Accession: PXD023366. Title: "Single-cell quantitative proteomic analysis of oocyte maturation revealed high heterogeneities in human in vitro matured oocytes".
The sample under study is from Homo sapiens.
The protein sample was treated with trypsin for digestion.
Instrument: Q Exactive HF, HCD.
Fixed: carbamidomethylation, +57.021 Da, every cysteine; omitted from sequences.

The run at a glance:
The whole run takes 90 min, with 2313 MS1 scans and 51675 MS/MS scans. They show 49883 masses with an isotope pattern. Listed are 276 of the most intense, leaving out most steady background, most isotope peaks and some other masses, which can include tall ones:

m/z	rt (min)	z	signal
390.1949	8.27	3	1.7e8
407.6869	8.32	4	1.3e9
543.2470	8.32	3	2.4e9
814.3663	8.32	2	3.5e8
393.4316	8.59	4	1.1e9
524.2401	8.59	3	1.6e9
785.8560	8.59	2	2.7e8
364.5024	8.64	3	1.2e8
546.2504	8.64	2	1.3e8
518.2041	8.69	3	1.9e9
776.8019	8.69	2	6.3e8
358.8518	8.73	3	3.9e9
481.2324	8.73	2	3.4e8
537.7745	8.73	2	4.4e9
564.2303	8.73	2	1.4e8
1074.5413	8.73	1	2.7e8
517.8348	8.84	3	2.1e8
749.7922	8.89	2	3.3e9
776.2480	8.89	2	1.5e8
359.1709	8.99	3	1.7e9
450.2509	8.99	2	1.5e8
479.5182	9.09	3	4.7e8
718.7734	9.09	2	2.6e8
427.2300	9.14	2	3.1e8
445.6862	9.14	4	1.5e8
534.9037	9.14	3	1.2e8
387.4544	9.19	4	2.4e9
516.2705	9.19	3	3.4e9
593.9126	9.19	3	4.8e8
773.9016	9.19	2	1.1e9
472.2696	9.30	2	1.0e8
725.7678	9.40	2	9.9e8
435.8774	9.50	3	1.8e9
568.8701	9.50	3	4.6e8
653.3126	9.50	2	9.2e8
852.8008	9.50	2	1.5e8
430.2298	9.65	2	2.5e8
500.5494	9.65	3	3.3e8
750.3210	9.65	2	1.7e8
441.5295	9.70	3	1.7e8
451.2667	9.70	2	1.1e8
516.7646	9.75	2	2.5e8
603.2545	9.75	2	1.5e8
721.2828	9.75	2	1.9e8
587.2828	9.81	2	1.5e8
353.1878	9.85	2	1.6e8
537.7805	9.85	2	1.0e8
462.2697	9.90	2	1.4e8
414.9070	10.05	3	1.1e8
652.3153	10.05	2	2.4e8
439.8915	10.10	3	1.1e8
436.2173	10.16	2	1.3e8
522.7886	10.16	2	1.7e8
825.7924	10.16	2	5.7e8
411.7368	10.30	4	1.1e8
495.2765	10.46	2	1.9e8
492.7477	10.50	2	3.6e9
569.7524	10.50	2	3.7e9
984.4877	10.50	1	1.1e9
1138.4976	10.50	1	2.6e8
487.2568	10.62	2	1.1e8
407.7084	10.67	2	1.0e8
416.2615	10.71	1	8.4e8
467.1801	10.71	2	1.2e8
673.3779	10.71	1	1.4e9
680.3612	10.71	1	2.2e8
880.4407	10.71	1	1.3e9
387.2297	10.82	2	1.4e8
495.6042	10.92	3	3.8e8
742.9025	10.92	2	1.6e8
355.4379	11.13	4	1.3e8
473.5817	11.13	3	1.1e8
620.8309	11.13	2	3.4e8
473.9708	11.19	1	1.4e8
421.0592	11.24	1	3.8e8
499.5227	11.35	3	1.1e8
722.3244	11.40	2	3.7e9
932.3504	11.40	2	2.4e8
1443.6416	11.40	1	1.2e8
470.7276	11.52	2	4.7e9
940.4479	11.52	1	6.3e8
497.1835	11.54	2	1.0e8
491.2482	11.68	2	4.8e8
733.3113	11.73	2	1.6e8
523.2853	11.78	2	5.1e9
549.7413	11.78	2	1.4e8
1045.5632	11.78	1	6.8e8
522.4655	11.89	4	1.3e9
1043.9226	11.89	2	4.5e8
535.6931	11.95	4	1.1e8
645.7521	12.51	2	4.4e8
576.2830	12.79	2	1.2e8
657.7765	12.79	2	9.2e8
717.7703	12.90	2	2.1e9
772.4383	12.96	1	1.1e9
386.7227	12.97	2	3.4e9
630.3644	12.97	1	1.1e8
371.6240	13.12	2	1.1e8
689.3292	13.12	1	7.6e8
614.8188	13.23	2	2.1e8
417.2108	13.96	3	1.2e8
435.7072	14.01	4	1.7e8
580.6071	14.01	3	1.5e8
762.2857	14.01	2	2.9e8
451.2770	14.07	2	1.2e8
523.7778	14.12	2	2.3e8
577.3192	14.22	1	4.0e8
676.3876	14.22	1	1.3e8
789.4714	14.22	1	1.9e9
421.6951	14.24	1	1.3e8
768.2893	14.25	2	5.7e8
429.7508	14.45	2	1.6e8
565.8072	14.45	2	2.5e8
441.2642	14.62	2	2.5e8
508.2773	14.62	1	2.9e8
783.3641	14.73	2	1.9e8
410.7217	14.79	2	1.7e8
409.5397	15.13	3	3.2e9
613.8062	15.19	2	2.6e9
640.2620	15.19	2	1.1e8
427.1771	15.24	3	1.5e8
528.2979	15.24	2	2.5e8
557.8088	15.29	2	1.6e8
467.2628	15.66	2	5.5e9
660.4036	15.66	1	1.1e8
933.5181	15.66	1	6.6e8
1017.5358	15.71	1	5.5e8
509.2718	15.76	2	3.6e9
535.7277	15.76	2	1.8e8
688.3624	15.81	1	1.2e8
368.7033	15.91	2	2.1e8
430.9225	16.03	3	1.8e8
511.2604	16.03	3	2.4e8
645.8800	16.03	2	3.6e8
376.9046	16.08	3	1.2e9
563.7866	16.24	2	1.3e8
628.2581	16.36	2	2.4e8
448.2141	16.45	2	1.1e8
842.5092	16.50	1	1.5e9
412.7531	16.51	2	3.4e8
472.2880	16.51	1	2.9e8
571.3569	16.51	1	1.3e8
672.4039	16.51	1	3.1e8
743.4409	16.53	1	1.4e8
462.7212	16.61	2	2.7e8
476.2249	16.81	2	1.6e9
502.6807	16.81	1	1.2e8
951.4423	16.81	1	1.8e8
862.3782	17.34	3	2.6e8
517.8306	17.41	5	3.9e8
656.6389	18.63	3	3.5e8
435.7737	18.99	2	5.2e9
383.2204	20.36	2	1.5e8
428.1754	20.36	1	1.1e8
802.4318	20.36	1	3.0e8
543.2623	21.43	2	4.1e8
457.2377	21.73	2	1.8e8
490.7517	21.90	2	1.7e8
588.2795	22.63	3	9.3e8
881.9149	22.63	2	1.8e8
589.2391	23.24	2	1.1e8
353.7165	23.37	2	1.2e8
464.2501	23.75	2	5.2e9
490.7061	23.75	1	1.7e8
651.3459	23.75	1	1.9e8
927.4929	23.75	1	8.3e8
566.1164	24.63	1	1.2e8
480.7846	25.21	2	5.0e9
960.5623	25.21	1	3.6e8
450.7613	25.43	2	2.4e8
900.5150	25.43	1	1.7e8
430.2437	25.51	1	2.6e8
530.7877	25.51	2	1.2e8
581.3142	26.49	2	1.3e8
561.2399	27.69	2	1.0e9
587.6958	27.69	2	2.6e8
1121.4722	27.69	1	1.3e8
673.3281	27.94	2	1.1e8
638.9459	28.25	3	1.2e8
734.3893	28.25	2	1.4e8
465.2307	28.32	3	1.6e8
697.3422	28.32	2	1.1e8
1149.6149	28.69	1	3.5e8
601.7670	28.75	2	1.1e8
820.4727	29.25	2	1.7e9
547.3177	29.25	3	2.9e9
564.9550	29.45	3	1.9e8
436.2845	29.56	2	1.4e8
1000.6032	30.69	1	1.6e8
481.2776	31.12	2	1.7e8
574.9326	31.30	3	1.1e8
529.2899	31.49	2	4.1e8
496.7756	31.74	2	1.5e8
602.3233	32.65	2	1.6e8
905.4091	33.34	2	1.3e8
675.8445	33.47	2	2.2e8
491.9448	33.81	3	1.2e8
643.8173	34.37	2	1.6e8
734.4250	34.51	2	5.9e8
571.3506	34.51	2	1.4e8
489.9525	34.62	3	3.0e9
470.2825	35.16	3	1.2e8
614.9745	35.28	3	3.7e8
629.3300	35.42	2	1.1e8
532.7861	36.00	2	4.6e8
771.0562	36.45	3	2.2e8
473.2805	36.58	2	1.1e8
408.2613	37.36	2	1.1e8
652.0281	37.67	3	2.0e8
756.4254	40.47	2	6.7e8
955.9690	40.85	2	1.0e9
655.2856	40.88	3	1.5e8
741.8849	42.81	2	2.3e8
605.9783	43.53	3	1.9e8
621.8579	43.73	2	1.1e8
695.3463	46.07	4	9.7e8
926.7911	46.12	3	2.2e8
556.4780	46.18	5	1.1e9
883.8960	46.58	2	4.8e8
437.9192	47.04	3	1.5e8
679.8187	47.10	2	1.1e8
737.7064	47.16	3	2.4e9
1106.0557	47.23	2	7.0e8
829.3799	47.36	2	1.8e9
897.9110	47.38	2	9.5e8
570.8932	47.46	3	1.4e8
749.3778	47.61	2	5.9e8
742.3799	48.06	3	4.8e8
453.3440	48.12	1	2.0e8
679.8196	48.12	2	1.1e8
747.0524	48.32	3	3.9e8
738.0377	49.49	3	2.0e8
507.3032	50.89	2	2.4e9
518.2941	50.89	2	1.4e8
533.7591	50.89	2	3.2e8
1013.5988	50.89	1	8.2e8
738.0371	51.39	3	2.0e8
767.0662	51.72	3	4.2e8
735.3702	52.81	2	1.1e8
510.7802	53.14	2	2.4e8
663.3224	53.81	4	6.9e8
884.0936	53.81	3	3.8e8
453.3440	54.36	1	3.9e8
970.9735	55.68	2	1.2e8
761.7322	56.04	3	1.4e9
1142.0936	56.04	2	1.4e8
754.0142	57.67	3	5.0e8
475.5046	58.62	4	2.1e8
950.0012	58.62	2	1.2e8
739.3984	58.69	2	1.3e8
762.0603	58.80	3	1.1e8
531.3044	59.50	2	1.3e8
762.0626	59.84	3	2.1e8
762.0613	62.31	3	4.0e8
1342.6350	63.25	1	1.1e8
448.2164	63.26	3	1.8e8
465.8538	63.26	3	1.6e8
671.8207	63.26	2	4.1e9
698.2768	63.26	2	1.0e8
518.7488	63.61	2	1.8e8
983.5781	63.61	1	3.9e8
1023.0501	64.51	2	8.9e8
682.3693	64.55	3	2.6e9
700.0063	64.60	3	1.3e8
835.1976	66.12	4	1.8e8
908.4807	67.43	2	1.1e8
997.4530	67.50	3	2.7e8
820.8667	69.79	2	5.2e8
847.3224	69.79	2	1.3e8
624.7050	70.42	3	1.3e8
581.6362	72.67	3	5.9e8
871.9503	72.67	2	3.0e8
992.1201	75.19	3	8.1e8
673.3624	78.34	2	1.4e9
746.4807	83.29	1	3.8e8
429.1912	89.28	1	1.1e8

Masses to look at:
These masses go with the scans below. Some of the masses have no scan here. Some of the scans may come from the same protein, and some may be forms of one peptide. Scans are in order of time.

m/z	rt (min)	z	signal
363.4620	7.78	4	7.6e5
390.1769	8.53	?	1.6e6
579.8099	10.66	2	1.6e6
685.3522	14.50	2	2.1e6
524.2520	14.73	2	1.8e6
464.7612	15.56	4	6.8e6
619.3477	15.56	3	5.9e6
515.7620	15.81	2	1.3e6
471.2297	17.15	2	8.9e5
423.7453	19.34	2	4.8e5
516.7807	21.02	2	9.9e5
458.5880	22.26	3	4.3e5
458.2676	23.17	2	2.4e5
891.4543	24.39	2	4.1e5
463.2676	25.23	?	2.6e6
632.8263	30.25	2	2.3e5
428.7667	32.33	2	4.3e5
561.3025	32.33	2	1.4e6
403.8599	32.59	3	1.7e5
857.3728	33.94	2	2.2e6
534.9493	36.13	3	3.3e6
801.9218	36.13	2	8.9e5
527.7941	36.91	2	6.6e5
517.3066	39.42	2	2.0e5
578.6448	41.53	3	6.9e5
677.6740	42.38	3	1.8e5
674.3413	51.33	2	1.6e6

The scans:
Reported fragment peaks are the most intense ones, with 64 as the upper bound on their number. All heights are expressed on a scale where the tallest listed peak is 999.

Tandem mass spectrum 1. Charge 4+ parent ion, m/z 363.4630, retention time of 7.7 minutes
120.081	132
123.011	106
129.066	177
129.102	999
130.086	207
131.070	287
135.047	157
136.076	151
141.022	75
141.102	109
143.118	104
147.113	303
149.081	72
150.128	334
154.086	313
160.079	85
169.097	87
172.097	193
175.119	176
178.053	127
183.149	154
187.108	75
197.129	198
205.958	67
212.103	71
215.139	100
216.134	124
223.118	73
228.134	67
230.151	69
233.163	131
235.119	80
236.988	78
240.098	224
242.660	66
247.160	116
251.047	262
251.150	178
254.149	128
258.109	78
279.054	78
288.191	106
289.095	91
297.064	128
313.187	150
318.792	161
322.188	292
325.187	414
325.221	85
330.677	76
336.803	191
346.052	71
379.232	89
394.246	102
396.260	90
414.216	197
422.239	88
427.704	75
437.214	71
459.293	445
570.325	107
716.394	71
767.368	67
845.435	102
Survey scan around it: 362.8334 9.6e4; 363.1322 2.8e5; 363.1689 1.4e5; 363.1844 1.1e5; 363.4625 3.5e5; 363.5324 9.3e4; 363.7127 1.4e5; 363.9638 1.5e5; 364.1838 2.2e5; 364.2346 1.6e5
Interpreted peaks:
m/z 147.113: y(1)
m/z 459.293: y(4)
m/z 230.151: y(4)^2
m/z 716.394: y(6)
m/z 845.435: y(7)
m/z 325.221: b(3)
m/z 396.260: b(4)
m/z 247.160: b(5)^2
m/z 129.102: y(1)-H2O
m/z 130.086: y(1)-NH3
m/z 570.325: y(5)-H2O
m/z 414.216: y(7)-H2O^2
m/z 379.232: b(4)-NH3
Candidate peptides:
1. VKPAPIEQEPSKK | 99%

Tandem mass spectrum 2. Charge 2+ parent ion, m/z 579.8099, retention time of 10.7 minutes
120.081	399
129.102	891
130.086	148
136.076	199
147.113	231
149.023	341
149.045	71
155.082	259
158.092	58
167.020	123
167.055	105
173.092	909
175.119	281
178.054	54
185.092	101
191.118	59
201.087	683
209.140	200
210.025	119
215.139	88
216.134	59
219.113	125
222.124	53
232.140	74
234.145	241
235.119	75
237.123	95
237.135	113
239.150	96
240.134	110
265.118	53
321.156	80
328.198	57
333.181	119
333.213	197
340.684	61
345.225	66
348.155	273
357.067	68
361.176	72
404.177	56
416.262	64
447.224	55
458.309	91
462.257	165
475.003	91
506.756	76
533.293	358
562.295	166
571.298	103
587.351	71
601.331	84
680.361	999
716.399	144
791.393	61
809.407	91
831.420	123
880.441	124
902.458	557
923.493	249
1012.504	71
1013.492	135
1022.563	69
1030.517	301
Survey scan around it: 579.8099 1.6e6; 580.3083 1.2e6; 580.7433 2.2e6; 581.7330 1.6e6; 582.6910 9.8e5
Interpreted peaks:
m/z 175.119: y(1)
m/z 232.140: y(2)
m/z 345.225: y(3)
m/z 458.309: y(4)
m/z 587.351: y(5)
m/z 716.399: y(6)
m/z 831.420: y(7)
m/z 902.458: y(8)
m/z 1030.517: y(9)
m/z 328.198: b(3)
m/z 158.092: y(1)-NH3
m/z 1012.504: y(9)-H2O
m/z 1013.492: y(9)-NH3
m/z 506.756: y(9)-H2O^2
m/z 239.150: b(2)-H2O
m/z 240.134: b(2)-NH3
m/z 571.298: precursor-NH3^2
Candidate peptides:
1. KQADEELLGR | 99%

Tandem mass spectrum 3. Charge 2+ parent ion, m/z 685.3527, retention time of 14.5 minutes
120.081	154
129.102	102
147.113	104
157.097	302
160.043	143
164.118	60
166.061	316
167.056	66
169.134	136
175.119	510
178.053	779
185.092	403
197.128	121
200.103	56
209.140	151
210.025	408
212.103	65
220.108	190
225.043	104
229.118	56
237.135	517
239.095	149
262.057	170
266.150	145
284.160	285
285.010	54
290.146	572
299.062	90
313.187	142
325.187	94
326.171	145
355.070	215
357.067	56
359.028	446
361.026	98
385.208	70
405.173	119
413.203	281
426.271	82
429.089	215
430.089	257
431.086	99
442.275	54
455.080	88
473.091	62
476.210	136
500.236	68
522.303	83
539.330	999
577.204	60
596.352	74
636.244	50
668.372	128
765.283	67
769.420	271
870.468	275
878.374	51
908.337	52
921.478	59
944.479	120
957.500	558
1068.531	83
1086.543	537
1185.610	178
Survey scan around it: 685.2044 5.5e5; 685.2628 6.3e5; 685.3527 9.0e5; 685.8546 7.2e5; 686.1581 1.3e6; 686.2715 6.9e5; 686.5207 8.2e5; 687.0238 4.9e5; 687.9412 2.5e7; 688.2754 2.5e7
Interpreted peaks:
m/z 175.119: y(1)
m/z 442.275: y(4)
m/z 539.330: y(5)
m/z 668.372: y(6)
m/z 769.420: y(7)
m/z 870.468: y(8)
m/z 957.500: y(9)
m/z 1086.543: y(10)
m/z 1185.610: y(11)
m/z 185.092: b(2)
m/z 284.160: b(3)
m/z 413.203: b(4)
m/z 500.236: b(5)
m/z 522.303: y(5)-NH3
m/z 1068.531: y(10)-H2O
m/z 266.150: b(3)-H2O
m/z 157.097: a(2)
m/z 385.208: a(4)
m/z 169.134: int. PV-CO
m/z 197.128: int. PV
m/z 229.118: int. VE
m/z 326.171: int. PVE
Candidate peptides:
1. SPVESTTEPPAVR | 99%

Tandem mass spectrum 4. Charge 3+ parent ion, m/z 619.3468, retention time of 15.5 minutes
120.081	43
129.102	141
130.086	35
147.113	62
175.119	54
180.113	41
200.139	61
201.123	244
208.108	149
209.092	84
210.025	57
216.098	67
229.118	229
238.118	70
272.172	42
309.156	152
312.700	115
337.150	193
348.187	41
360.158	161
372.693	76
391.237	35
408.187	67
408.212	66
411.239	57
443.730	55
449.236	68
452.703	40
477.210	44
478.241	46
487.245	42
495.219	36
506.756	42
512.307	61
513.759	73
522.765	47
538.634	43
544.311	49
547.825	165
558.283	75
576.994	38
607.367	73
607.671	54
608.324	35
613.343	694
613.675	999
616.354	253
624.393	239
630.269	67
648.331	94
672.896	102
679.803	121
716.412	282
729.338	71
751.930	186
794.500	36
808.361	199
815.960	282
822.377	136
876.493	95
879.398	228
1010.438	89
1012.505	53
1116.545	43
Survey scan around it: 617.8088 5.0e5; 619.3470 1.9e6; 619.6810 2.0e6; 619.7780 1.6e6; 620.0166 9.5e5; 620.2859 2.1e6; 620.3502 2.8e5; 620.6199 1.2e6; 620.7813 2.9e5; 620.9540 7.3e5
Interpreted peaks:
m/z 175.119: y(1)
m/z 272.172: y(2)
m/z 624.393: y(5)
m/z 312.700: y(5)^2
m/z 794.500: y(7)
m/z 512.307: y(10)^2
m/z 547.825: y(11)^2
m/z 616.354: y(12)^2
m/z 672.896: y(13)^2
m/z 716.412: y(14)^2
m/z 751.930: y(15)^2
m/z 815.960: y(17)^2
m/z 544.311: y(17)^3
m/z 607.367: y(5)-NH3
m/z 208.108: b(2)-H2O
m/z 209.092: b(2)-NH3
m/z 337.150: b(4)-NH3
m/z 408.187: b(5)-NH3
m/z 495.219: b(6)-NH3
m/z 372.693: b(8)-H2O^2
m/z 408.212: b(9)-H2O^2
m/z 443.730: b(10)-H2O^2
m/z 487.245: b(11)-H2O^2
m/z 522.765: b(12)-H2O^2
m/z 1116.545: b(13)-NH3
m/z 558.283: b(13)-H2O^2
m/z 613.343: precursor-H2O^3
m/z 613.675: precursor-NH3^3
m/z 201.123: int. SL
Candidate peptides:
1. QPGAASLHAASAAVPVRPR | 99%

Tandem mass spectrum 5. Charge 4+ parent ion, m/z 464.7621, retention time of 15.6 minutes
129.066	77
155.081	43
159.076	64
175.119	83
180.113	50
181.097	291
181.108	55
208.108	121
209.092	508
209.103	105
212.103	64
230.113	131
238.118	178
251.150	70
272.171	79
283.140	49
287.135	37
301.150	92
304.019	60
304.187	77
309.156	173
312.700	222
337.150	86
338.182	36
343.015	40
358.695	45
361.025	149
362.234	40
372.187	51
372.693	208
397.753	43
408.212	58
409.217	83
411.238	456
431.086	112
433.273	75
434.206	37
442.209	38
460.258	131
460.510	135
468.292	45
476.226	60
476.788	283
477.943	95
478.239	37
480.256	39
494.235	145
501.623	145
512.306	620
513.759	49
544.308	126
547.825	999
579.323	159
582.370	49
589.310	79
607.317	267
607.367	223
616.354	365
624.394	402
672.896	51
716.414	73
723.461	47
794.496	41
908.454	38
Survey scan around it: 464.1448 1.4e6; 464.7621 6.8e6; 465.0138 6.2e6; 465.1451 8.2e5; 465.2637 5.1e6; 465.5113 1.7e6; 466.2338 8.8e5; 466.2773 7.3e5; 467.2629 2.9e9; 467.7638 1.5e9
The same neutral mass as scan 4, at another charge and at about the same time. Shared peaks include scan 4's y(5)^2, y(7), y(10)^2, y(11)^2, y(12)^2, y(13)^2, y(14)^2 and y(17)^3.
Interpreted peaks:
m/z 175.119: y(1)
m/z 272.171: y(2)
m/z 624.394: y(5)
m/z 312.700: y(5)^2
m/z 723.461: y(6)
m/z 362.234: y(6)^2
m/z 794.496: y(7)
m/z 397.753: y(7)^2
m/z 433.273: y(8)^2
m/z 476.788: y(9)^2
m/z 512.306: y(10)^2
m/z 547.825: y(11)^2
m/z 616.354: y(12)^2
m/z 411.238: y(12)^3
m/z 672.896: y(13)^2
m/z 716.414: y(14)^2
m/z 477.943: y(14)^3
m/z 501.623: y(15)^3
m/z 544.308: y(17)^3
m/z 283.140: b(3)
m/z 607.367: y(5)-NH3
m/z 304.187: y(5)-NH3^2
m/z 208.108: b(2)-H2O
m/z 209.092: b(2)-NH3
m/z 337.150: b(4)-NH3
m/z 494.235: b(6)-H2O
m/z 607.317: b(7)-H2O
m/z 372.693: b(8)-H2O^2
m/z 408.212: b(9)-H2O^2
m/z 460.258: precursor-H2O^4
m/z 460.510: precursor-NH3^4
m/z 129.066: int. GA
m/z 155.081: int. PG
m/z 159.076: int. AS
m/z 181.108: int. HA-CO
m/z 209.103: int. HA
m/z 212.103: int. AAS-H2O
m/z 230.113: int. AAS
m/z 251.150: int. LH
m/z 287.135: int. GAAS
m/z 301.150: int. AASA
m/z 338.182: int. SLH
m/z 409.217: int. ASLH
Candidate peptides:
1. QPGAASLHAASAAVPVRPR | 99%

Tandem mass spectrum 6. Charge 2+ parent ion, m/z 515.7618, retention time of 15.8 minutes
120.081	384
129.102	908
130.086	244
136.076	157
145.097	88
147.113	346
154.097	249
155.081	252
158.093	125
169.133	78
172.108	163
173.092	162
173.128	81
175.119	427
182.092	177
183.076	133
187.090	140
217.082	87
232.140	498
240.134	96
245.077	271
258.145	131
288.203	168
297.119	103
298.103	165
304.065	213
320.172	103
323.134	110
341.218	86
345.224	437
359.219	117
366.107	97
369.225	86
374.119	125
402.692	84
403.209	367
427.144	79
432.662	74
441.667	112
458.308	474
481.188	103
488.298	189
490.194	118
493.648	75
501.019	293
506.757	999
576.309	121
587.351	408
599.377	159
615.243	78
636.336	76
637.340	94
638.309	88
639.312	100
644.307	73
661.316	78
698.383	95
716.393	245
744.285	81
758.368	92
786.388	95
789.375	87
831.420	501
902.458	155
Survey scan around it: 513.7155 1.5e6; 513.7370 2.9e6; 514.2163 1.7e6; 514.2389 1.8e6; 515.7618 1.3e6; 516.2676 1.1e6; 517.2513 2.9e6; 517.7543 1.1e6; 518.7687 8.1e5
Relative to scan 2, this peptide measures about 128.10 Da lighter. The peaks in common include scan 2's y(1), y(2), y(3), y(4), y(5), y(6), y(7) and y(8).
Interpreted peaks:
m/z 175.119: y(1)
m/z 232.140: y(2)
m/z 345.224: y(3)
m/z 458.308: y(4)
m/z 587.351: y(5)
m/z 716.393: y(6)
m/z 831.420: y(7)
m/z 902.458: y(8)
m/z 158.093: y(1)-NH3
m/z 698.383: y(6)-H2O
m/z 182.092: b(2)-H2O
m/z 183.076: b(2)-NH3
m/z 297.119: b(3)-H2O
m/z 298.103: b(3)-NH3
m/z 427.144: b(4)-NH3
m/z 172.108: a(2)
m/z 506.757: precursor-H2O^2
m/z 217.082: int. DE-CO
m/z 245.077: int. DE
m/z 374.119: int. DEE
Candidate peptides:
1. QADEELLGR | 99%

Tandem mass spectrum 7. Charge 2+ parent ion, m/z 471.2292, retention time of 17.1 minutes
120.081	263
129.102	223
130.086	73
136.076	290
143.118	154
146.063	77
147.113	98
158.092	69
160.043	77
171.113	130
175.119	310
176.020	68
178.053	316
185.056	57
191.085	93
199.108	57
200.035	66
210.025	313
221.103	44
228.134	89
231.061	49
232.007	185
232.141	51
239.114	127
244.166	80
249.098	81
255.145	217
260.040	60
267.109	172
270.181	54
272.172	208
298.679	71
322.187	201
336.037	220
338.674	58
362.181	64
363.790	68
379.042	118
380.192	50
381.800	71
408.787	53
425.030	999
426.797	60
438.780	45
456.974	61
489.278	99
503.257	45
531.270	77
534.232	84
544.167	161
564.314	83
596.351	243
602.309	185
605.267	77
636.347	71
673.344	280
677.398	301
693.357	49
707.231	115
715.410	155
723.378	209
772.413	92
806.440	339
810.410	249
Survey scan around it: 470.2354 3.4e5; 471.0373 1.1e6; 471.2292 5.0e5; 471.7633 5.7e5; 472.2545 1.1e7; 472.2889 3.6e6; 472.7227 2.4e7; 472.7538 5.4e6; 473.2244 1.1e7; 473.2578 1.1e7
Interpreted peaks:
m/z 175.119: y(1)
m/z 489.278: y(4)
m/z 636.347: y(5)
m/z 723.378: y(6)
m/z 810.410: y(7)
m/z 158.092: y(1)-NH3
m/z 191.085: a(2)
m/z 120.081: imm. F
Candidate peptides:
1. MSSFNLSR | 90%

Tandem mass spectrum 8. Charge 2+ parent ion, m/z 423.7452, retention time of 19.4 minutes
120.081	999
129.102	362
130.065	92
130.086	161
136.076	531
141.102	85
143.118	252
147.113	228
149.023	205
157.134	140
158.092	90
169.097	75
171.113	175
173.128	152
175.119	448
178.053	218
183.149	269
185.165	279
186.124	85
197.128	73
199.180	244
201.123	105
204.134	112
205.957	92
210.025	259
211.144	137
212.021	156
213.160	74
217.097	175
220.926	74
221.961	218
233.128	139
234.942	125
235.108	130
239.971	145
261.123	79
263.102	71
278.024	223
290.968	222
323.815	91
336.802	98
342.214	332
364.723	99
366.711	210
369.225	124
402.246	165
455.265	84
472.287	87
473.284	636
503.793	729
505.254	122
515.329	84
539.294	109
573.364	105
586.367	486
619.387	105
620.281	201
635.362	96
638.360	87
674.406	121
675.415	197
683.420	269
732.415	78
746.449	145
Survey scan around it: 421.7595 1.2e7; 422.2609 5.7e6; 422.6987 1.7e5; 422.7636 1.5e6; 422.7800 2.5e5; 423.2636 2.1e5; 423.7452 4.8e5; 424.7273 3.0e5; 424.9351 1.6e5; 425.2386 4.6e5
Interpreted peaks:
m/z 175.119: y(1)
m/z 402.246: y(3)
m/z 473.284: y(4)
m/z 586.367: y(5)
m/z 683.420: y(6)
m/z 342.214: y(6)^2
m/z 261.123: b(2)
m/z 158.092: y(1)-NH3
m/z 233.128: a(2)
m/z 136.076: imm. Y
Candidate peptides:
1. YPLALNR | 98%

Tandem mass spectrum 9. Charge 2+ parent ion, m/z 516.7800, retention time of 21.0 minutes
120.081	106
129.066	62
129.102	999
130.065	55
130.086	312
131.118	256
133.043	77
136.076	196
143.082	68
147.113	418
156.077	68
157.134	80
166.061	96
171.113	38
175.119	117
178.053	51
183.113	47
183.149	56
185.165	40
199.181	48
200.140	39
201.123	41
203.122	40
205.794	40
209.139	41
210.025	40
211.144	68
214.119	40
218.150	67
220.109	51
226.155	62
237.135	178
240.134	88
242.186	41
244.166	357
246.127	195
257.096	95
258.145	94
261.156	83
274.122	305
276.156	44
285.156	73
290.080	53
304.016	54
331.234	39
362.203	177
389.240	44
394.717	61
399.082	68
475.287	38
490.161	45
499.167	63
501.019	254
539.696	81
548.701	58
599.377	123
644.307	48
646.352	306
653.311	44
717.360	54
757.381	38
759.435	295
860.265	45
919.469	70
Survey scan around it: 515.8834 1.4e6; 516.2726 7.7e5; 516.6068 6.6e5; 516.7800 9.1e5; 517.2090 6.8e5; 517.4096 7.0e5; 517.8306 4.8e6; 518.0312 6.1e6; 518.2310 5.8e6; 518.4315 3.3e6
Interpreted peaks:
m/z 147.113: y(1)
m/z 261.156: y(2)
m/z 362.203: y(3)
m/z 475.287: y(4)
m/z 646.352: y(6)
m/z 759.435: y(7)
m/z 919.469: y(8)
m/z 274.122: b(2)
m/z 129.102: y(1)-H2O
m/z 130.086: y(1)-NH3
m/z 246.127: a(2)
m/z 285.156: int. IGN
m/z 133.043: imm. C(cam)
Candidate peptides:
1. LCIGNITNK | 99%

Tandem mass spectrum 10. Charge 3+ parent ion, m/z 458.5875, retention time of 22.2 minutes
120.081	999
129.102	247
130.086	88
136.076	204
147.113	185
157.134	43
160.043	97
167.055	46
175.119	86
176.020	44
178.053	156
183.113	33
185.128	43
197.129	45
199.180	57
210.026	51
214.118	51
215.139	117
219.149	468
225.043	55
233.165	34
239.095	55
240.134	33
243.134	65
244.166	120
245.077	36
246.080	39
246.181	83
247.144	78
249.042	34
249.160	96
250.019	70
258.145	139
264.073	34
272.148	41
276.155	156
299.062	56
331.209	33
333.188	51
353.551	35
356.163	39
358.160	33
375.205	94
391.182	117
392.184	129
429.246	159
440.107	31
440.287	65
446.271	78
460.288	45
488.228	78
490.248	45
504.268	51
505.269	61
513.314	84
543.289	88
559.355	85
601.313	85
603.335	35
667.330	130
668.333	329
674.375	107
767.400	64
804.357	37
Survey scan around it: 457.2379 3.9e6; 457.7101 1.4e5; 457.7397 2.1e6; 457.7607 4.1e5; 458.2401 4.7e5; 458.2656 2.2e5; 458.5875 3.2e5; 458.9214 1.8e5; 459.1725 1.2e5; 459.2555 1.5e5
Interpreted peaks:
m/z 147.113: y(1)
m/z 246.181: y(2)
m/z 490.248: y(4)
m/z 603.335: y(5)
m/z 674.375: y(6)
m/z 488.228: b(4)
m/z 601.313: b(5)
m/z 129.102: y(1)-H2O
m/z 130.086: y(1)-NH3
m/z 240.134: b(2)-NH3
m/z 120.081: b(2)-H2O^2
m/z 358.160: int. LED
Candidate peptides:
1. KQCALVALEDVK | 99%

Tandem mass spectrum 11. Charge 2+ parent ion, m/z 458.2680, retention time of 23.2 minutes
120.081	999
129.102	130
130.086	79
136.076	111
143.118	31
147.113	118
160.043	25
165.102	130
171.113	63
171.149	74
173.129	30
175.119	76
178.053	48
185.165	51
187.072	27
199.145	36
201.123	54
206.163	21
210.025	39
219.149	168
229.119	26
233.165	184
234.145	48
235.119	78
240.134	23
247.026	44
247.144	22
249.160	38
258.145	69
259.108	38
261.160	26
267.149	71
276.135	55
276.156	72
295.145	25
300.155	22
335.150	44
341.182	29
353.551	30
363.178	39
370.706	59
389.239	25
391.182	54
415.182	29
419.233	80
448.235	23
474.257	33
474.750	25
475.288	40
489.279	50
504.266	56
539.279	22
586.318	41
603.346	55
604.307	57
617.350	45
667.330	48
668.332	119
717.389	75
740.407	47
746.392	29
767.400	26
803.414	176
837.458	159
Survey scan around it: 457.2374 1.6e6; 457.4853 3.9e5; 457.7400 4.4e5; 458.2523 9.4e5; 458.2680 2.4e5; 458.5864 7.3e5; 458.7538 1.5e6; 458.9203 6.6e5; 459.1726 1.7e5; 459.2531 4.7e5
Interpreted peaks:
m/z 175.119: y(1)
m/z 489.279: y(5)
m/z 604.307: y(6)
m/z 717.389: y(7)
m/z 199.145: b(2)
m/z 171.149: a(2)
Candidate peptides:
1. VVIDLGGSR | 70%

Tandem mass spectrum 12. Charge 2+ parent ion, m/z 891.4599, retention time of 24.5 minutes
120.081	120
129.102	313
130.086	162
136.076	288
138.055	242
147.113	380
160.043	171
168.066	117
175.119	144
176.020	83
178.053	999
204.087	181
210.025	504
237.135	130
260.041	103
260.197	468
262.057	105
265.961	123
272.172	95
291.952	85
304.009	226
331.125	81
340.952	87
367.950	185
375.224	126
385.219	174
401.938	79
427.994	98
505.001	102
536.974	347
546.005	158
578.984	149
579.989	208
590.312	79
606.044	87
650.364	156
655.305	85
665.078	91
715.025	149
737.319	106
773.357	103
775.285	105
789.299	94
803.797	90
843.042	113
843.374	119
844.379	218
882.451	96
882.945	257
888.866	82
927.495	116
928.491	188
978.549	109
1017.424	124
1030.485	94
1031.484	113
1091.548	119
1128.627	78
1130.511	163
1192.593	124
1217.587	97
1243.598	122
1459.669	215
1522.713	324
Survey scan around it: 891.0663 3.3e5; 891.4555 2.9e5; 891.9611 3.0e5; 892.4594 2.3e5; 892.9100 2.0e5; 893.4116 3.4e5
Interpreted peaks:
m/z 147.113: y(1)
m/z 260.197: y(2)
m/z 375.224: y(3)
m/z 590.312: y(5)
m/z 385.219: b(3)
m/z 928.491: b(8)
m/z 1091.548: b(9)
m/z 1192.593: b(10)
m/z 1522.713: b(13)
m/z 129.102: y(1)-H2O
m/z 130.086: y(1)-NH3
m/z 882.451: precursor-H2O^2
m/z 882.945: precursor-NH3^2
m/z 331.125: int. SQD
m/z 136.076: imm. Y
Candidate peptides:
1. RLDINTNTYTSQDLK | 99%

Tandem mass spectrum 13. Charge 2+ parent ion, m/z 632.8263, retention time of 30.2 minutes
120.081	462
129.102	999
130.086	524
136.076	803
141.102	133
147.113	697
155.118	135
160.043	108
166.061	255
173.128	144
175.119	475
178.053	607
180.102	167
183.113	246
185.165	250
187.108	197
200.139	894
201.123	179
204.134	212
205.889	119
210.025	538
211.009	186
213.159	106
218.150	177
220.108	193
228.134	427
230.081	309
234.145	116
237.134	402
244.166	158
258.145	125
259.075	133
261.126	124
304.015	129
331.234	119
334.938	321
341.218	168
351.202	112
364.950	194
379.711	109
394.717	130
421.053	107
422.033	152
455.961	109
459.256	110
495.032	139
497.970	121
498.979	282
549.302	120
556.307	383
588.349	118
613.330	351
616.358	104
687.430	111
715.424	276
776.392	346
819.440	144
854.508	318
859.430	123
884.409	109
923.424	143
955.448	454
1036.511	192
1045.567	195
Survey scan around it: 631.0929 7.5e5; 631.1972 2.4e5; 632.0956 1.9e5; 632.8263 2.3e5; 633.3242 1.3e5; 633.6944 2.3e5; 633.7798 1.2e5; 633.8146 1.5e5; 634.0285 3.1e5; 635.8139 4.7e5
Interpreted peaks: none made
Candidate peptides: unknown

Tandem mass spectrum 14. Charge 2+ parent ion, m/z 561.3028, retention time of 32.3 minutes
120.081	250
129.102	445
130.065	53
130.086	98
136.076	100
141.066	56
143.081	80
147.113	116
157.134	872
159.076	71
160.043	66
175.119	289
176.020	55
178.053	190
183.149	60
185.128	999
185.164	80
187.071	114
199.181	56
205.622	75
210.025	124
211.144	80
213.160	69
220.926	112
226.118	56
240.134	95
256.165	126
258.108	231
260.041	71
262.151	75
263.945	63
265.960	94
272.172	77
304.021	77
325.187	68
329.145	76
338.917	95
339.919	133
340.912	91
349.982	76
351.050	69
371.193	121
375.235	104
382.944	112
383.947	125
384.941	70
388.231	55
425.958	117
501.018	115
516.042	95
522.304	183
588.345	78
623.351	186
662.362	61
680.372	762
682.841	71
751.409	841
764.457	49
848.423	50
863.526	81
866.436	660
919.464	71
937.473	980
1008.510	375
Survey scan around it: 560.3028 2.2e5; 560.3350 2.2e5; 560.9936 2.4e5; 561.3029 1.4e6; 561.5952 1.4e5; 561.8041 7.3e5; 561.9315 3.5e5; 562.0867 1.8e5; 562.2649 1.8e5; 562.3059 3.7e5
Interpreted peaks:
m/z 175.119: y(1)
m/z 262.151: y(2)
m/z 375.235: y(3)
m/z 522.304: y(4)
m/z 623.351: y(5)
m/z 680.372: y(6)
m/z 751.409: y(7)
m/z 866.436: y(8)
m/z 937.473: y(9)
m/z 1008.510: y(10)
m/z 185.128: b(2)
m/z 256.165: b(3)
m/z 371.193: b(4)
m/z 662.362: y(6)-H2O
m/z 848.423: y(8)-H2O
m/z 919.464: y(9)-H2O
m/z 157.134: a(2)
m/z 141.066: int. GT-H2O
m/z 143.081: int. AA
m/z 159.076: int. GT
m/z 187.071: int. AD
m/z 258.108: int. AAD
m/z 329.145: int. AADA
m/z 120.081: imm. F
Candidate peptides:
1. LAADAGTFLSR | 99%

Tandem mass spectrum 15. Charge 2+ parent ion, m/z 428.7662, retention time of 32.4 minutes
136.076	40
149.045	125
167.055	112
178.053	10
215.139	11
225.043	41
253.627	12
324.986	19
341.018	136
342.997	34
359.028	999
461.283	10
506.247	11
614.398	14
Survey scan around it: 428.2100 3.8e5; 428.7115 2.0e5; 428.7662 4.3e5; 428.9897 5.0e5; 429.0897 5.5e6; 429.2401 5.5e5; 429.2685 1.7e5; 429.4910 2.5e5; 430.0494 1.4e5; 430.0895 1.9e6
Interpreted peaks:
m/z 614.398: y(5)
m/z 215.139: a(2)
Candidate peptides:
1. IELTPKR | 60%

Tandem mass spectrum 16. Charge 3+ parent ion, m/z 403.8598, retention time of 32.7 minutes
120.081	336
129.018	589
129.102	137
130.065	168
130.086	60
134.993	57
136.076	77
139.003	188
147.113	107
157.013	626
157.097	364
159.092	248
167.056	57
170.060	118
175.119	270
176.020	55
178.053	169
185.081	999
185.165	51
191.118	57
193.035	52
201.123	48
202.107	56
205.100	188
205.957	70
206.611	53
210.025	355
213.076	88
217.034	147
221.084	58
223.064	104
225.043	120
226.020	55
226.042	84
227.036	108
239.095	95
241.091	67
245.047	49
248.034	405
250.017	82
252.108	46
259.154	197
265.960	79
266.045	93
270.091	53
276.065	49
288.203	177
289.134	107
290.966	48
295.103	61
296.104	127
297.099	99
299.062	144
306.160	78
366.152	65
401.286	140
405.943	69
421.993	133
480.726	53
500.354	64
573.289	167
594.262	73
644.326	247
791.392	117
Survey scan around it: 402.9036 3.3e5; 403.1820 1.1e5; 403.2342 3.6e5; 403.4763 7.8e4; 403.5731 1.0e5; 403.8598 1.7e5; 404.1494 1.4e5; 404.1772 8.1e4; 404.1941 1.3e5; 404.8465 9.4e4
Interpreted peaks:
m/z 175.119: y(1)
m/z 573.289: y(5)
m/z 644.326: y(6)
m/z 791.392: y(7)
m/z 480.726: y(8)-NH3^2
m/z 205.100: a(2)
m/z 120.081: imm. F
m/z 159.092: imm. W
Candidate peptides:
1. TMWFAGGFHR | 90%

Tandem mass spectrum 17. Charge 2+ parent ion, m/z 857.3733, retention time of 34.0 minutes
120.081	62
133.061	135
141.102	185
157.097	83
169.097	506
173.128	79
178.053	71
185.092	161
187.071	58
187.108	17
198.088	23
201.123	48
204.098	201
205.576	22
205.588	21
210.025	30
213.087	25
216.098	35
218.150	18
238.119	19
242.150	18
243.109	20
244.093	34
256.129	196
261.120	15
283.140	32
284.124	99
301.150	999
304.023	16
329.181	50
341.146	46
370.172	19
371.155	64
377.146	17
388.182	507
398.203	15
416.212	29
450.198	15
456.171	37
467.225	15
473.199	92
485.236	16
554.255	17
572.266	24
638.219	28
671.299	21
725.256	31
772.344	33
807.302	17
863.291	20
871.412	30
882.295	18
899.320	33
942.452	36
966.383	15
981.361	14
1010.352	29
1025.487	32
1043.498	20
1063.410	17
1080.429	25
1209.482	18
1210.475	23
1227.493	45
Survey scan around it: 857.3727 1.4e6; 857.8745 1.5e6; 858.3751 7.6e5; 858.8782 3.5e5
Interpreted peaks:
m/z 133.061: y(1)
m/z 204.098: y(2)
m/z 301.150: y(3)
m/z 388.182: y(4)
m/z 201.123: b(2)
m/z 329.181: b(3)
m/z 416.212: b(4)
m/z 966.383: b(9)
m/z 1080.429: b(10)
m/z 1227.493: b(11)
m/z 187.071: y(2)-NH3
m/z 283.140: y(3)-H2O
m/z 284.124: y(3)-NH3
m/z 370.172: y(4)-H2O
m/z 371.155: y(4)-NH3
m/z 398.203: b(4)-H2O
m/z 485.236: b(5)-H2O
m/z 572.266: b(6)-H2O
m/z 1209.482: b(11)-H2O
m/z 1210.475: b(11)-NH3
m/z 173.128: a(2)
m/z 141.102: int. PA-CO
m/z 157.097: int. SP-CO
m/z 169.097: int. PA
m/z 185.092: int. SP
m/z 187.108: int. VS
m/z 198.088: int. QS-H2O
m/z 216.098: int. QS
m/z 238.119: int. SPA-H2O
m/z 242.150: int. LQ
m/z 256.129: int. SPA
m/z 377.146: int. DNF
m/z 120.081: imm. F
Candidate peptides:
1. SLQSSSCTDNFVSPAN | 99%

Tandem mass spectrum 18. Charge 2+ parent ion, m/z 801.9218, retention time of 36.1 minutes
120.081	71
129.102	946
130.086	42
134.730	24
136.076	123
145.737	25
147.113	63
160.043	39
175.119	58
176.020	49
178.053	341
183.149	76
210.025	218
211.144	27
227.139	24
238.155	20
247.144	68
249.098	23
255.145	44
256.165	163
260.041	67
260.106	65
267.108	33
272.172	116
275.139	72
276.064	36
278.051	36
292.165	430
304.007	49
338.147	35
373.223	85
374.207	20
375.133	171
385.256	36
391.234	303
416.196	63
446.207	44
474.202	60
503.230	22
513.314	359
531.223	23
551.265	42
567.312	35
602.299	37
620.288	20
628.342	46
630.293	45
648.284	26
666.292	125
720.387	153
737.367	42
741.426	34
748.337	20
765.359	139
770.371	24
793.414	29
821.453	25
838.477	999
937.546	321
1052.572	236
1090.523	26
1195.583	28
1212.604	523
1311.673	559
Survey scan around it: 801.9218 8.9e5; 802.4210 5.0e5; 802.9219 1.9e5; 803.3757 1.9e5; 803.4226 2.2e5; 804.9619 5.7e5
Interpreted peaks:
m/z 175.119: y(1)
m/z 272.172: y(2)
m/z 385.256: y(3)
m/z 513.314: y(4)
m/z 628.342: y(5)
m/z 741.426: y(6)
m/z 838.477: y(7)
m/z 937.546: y(8)
m/z 1052.572: y(9)
m/z 1212.604: y(10)
m/z 1311.673: y(11)
m/z 720.387: y(12)^2
m/z 292.165: b(2)
m/z 391.234: b(3)
m/z 551.265: b(4)
m/z 666.292: b(5)
m/z 765.359: b(6)
m/z 1090.523: b(9)
m/z 255.145: y(2)-NH3
m/z 821.453: y(7)-NH3
m/z 1195.583: y(10)-NH3
m/z 275.139: b(2)-NH3
m/z 373.223: b(3)-H2O
m/z 374.207: b(3)-NH3
m/z 648.284: b(5)-H2O
m/z 748.337: b(6)-NH3
m/z 737.367: a(6)
m/z 183.149: int. PL-CO
m/z 211.144: int. PL
m/z 260.106: int. VC
m/z 276.064: int. CD
m/z 375.133: int. VCD
m/z 474.202: int. VCDV
m/z 503.230: int. KVCD
m/z 567.312: int. PLDQL
m/z 136.076: imm. Y
Candidate peptides:
1. YKVCDVPLDQLPR | 99%

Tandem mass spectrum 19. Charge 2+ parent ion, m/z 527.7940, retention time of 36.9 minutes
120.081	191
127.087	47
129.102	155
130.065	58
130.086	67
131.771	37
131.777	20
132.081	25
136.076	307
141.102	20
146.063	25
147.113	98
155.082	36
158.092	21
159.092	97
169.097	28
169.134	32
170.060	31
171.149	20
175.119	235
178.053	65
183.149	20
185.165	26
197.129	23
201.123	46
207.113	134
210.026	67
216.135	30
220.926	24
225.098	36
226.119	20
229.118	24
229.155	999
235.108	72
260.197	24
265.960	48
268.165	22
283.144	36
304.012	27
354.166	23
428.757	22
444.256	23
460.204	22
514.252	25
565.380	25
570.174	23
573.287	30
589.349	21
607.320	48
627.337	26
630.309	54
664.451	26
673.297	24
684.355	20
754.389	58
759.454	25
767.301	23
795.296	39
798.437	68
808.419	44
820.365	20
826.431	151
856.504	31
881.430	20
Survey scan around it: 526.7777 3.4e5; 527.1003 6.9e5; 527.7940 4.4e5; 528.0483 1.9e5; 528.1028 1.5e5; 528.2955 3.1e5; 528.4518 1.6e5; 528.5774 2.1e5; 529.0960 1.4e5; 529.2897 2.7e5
Interpreted peaks:
m/z 229.155: y(2)
m/z 216.135: b(2)
m/z 460.204: b(4)
m/z 573.287: b(5)
m/z 630.309: b(6)
m/z 826.431: b(8)
m/z 808.419: b(8)-H2O
m/z 798.437: a(8)
m/z 268.165: int. LGP
Candidate peptides:
1. SKDELGPVPL | 98%

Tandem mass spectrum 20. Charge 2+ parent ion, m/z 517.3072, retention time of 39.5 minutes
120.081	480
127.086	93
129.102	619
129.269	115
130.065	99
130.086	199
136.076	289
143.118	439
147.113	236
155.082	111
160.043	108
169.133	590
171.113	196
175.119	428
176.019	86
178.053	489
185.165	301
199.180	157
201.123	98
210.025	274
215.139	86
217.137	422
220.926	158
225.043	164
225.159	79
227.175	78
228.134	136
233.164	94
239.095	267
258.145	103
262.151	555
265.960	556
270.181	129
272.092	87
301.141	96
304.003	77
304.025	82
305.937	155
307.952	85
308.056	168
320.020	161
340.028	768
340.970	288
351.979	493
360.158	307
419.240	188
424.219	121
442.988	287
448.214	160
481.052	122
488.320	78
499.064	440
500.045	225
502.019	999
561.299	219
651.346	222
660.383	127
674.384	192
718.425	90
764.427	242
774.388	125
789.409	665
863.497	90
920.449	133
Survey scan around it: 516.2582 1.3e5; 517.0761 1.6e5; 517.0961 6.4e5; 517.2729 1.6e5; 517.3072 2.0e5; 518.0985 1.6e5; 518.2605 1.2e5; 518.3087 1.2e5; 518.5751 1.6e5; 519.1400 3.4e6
Interpreted peaks:
m/z 147.113: y(1)
m/z 424.219: y(3)
m/z 651.346: y(5)
m/z 764.427: y(6)
m/z 863.497: y(7)
m/z 171.113: b(2)
m/z 270.181: b(3)
m/z 129.102: y(1)-H2O
m/z 130.086: y(1)-NH3
m/z 143.118: a(2)
m/z 136.076: imm. Y
Candidate peptides:
1. GLVINLNYK | 80%

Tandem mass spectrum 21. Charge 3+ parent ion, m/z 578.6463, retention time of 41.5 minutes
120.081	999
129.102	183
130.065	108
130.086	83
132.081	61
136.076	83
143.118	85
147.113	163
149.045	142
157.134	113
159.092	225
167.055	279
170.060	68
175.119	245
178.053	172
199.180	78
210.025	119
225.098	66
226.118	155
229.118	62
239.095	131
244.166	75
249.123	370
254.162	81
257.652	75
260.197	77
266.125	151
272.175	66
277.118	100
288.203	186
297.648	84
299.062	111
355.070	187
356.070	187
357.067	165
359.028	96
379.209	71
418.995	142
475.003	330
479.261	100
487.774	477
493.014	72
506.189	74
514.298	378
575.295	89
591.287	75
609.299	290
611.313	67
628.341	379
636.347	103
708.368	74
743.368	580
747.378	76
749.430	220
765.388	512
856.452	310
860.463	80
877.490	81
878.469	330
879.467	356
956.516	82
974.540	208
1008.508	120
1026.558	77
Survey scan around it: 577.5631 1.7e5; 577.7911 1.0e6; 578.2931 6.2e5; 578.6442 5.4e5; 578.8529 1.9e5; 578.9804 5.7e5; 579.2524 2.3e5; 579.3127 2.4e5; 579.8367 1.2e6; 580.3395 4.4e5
Interpreted peaks:
m/z 175.119: y(1)
m/z 288.203: y(2)
m/z 514.298: y(4)
m/z 257.652: y(4)^2
m/z 628.341: y(5)
m/z 743.368: y(6)
m/z 856.452: y(7)
m/z 1026.558: y(9)
m/z 266.125: b(2)
m/z 379.209: b(3)
m/z 609.299: b(5)
m/z 708.368: b(6)
m/z 765.388: b(7)
m/z 878.469: b(8)
m/z 611.313: y(5)-NH3
m/z 591.287: b(5)-H2O
m/z 747.378: b(7)-H2O
m/z 860.463: b(8)-H2O
m/z 229.118: int. EV
m/z 879.467: b(8)+i
Candidate peptides:
1. HQLTEVGLLDNPELR | 99%

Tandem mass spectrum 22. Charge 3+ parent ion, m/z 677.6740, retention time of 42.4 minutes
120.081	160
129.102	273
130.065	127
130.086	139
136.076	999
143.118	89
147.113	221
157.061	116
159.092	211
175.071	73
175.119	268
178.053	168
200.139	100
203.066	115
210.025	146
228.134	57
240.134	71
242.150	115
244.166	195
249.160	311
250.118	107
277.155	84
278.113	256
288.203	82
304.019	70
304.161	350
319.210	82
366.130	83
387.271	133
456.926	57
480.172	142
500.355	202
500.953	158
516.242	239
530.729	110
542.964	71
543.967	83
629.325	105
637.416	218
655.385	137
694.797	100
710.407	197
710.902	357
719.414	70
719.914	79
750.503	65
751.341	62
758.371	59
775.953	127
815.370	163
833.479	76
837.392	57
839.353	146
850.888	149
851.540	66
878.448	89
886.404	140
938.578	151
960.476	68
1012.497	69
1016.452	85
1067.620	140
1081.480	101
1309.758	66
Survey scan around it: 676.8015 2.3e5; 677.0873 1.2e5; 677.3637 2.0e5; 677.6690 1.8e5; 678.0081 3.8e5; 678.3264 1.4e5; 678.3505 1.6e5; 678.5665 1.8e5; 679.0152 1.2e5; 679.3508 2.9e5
Interpreted peaks:
m/z 147.113: y(1)
m/z 228.134: b(3)
m/z 530.729: b(10)^2
m/z 694.797: b(13)^2
m/z 751.341: b(14)^2
m/z 815.370: b(15)^2
m/z 850.888: b(16)^2
m/z 886.404: b(17)^2
m/z 129.102: y(1)-H2O
m/z 130.086: y(1)-NH3
m/z 143.118: a(2)
m/z 200.139: a(3)
m/z 120.081: imm. F
Candidate peptides:
1. AVGPHQFLGDQEAIQAAIK, carrying a potassium ion in place of a proton (+37.956 Da) at an undetermined site | 40%

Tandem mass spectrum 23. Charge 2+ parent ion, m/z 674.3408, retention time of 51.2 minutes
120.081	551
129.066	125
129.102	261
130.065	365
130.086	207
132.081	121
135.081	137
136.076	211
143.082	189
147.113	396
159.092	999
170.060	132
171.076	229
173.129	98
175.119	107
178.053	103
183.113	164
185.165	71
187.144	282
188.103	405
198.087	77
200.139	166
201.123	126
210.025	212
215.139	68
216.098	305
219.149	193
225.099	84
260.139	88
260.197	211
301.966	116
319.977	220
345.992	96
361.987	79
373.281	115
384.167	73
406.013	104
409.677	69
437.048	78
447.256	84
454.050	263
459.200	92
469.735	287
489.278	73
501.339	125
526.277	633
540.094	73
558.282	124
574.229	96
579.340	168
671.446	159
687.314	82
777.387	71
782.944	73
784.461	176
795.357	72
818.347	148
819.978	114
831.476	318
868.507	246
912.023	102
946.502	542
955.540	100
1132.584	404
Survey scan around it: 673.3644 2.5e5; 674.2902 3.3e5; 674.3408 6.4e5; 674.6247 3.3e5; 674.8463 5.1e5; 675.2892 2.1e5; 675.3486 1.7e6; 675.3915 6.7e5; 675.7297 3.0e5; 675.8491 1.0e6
Interpreted peaks:
m/z 147.113: y(1)
m/z 260.197: y(2)
m/z 373.281: y(3)
m/z 501.339: y(4)
m/z 671.446: y(6)
m/z 831.476: y(7)
m/z 946.502: y(8)
m/z 1132.584: y(9)
m/z 216.098: b(2)
m/z 129.102: y(1)-H2O
m/z 130.086: y(1)-NH3
m/z 558.282: y(9)-NH3^2
m/z 198.087: b(2)-H2O
m/z 384.167: b(3)-H2O
m/z 188.103: a(2)
m/z 459.200: int. CGLQ
m/z 159.092: imm. W
Candidate peptides:
1. NTWDCGLQILK | 99%

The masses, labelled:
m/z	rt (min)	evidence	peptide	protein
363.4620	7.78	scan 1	VKPAPIEQEPSKK	SARS1
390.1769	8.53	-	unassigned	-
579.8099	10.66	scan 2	KQADEELLGR	PATL2
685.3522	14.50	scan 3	SPVESTTEPPAVR	SEC24C
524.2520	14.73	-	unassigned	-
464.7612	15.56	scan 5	QPGAASLHAASAAVPVRPR	CCNI2
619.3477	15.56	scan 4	QPGAASLHAASAAVPVRPR	CCNI2
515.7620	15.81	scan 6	QADEELLGR	PATL2
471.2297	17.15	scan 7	MSSFNLSR	VPS13C
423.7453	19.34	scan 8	YPLALNR	ACOT8
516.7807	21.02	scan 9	LCIGNITNK	NECAP1
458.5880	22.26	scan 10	KQCALVALEDVK	PFKFB2
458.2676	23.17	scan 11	VVIDLGGSR (uncertain)	DOP1B, if the peptide is right
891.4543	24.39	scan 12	RLDINTNTYTSQDLK	SIL1
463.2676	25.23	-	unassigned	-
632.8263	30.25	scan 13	unassigned	-
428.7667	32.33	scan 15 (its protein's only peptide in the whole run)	IELTPKR (uncertain)	CNTN5, if the peptide is right (rests on one peptide)
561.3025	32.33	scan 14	LAADAGTFLSR	SH3GLB1
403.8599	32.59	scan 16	TMWFAGGFHR	LPCAT1
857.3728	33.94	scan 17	SLQSSSCTDNFVSPAN	CCNI2
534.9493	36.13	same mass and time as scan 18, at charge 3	YKVCDVPLDQLPR	BPGM
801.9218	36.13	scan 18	YKVCDVPLDQLPR	BPGM
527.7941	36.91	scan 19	SKDELGPVPL	SLC25A15
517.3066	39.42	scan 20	GLVINLNYK (uncertain)	SSR1, if the peptide is right
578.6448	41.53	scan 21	HQLTEVGLLDNPELR	FBXO22
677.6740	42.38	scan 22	AVGPHQFLGDQEAIQAAIK and a potassium ion in place of a proton (+37.956 Da), position not fixed by the fragments (only a guess)	BPGM, if the peptide is right
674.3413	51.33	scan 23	NTWDCGLQILK	SLC25A1

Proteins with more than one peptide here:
- Scans 2 and 6: 2 peptides of Protein PAT1 homolog 2 (PATL2, C9JE40). These scans cover residues 228-237 of its 543 residues.
- Scans 4, 5 and 17: 2 peptides of Cyclin-I2 (CCNI2, Q6ZMN8). These scans cover residues 61-79 and 354-369 of its 369 residues.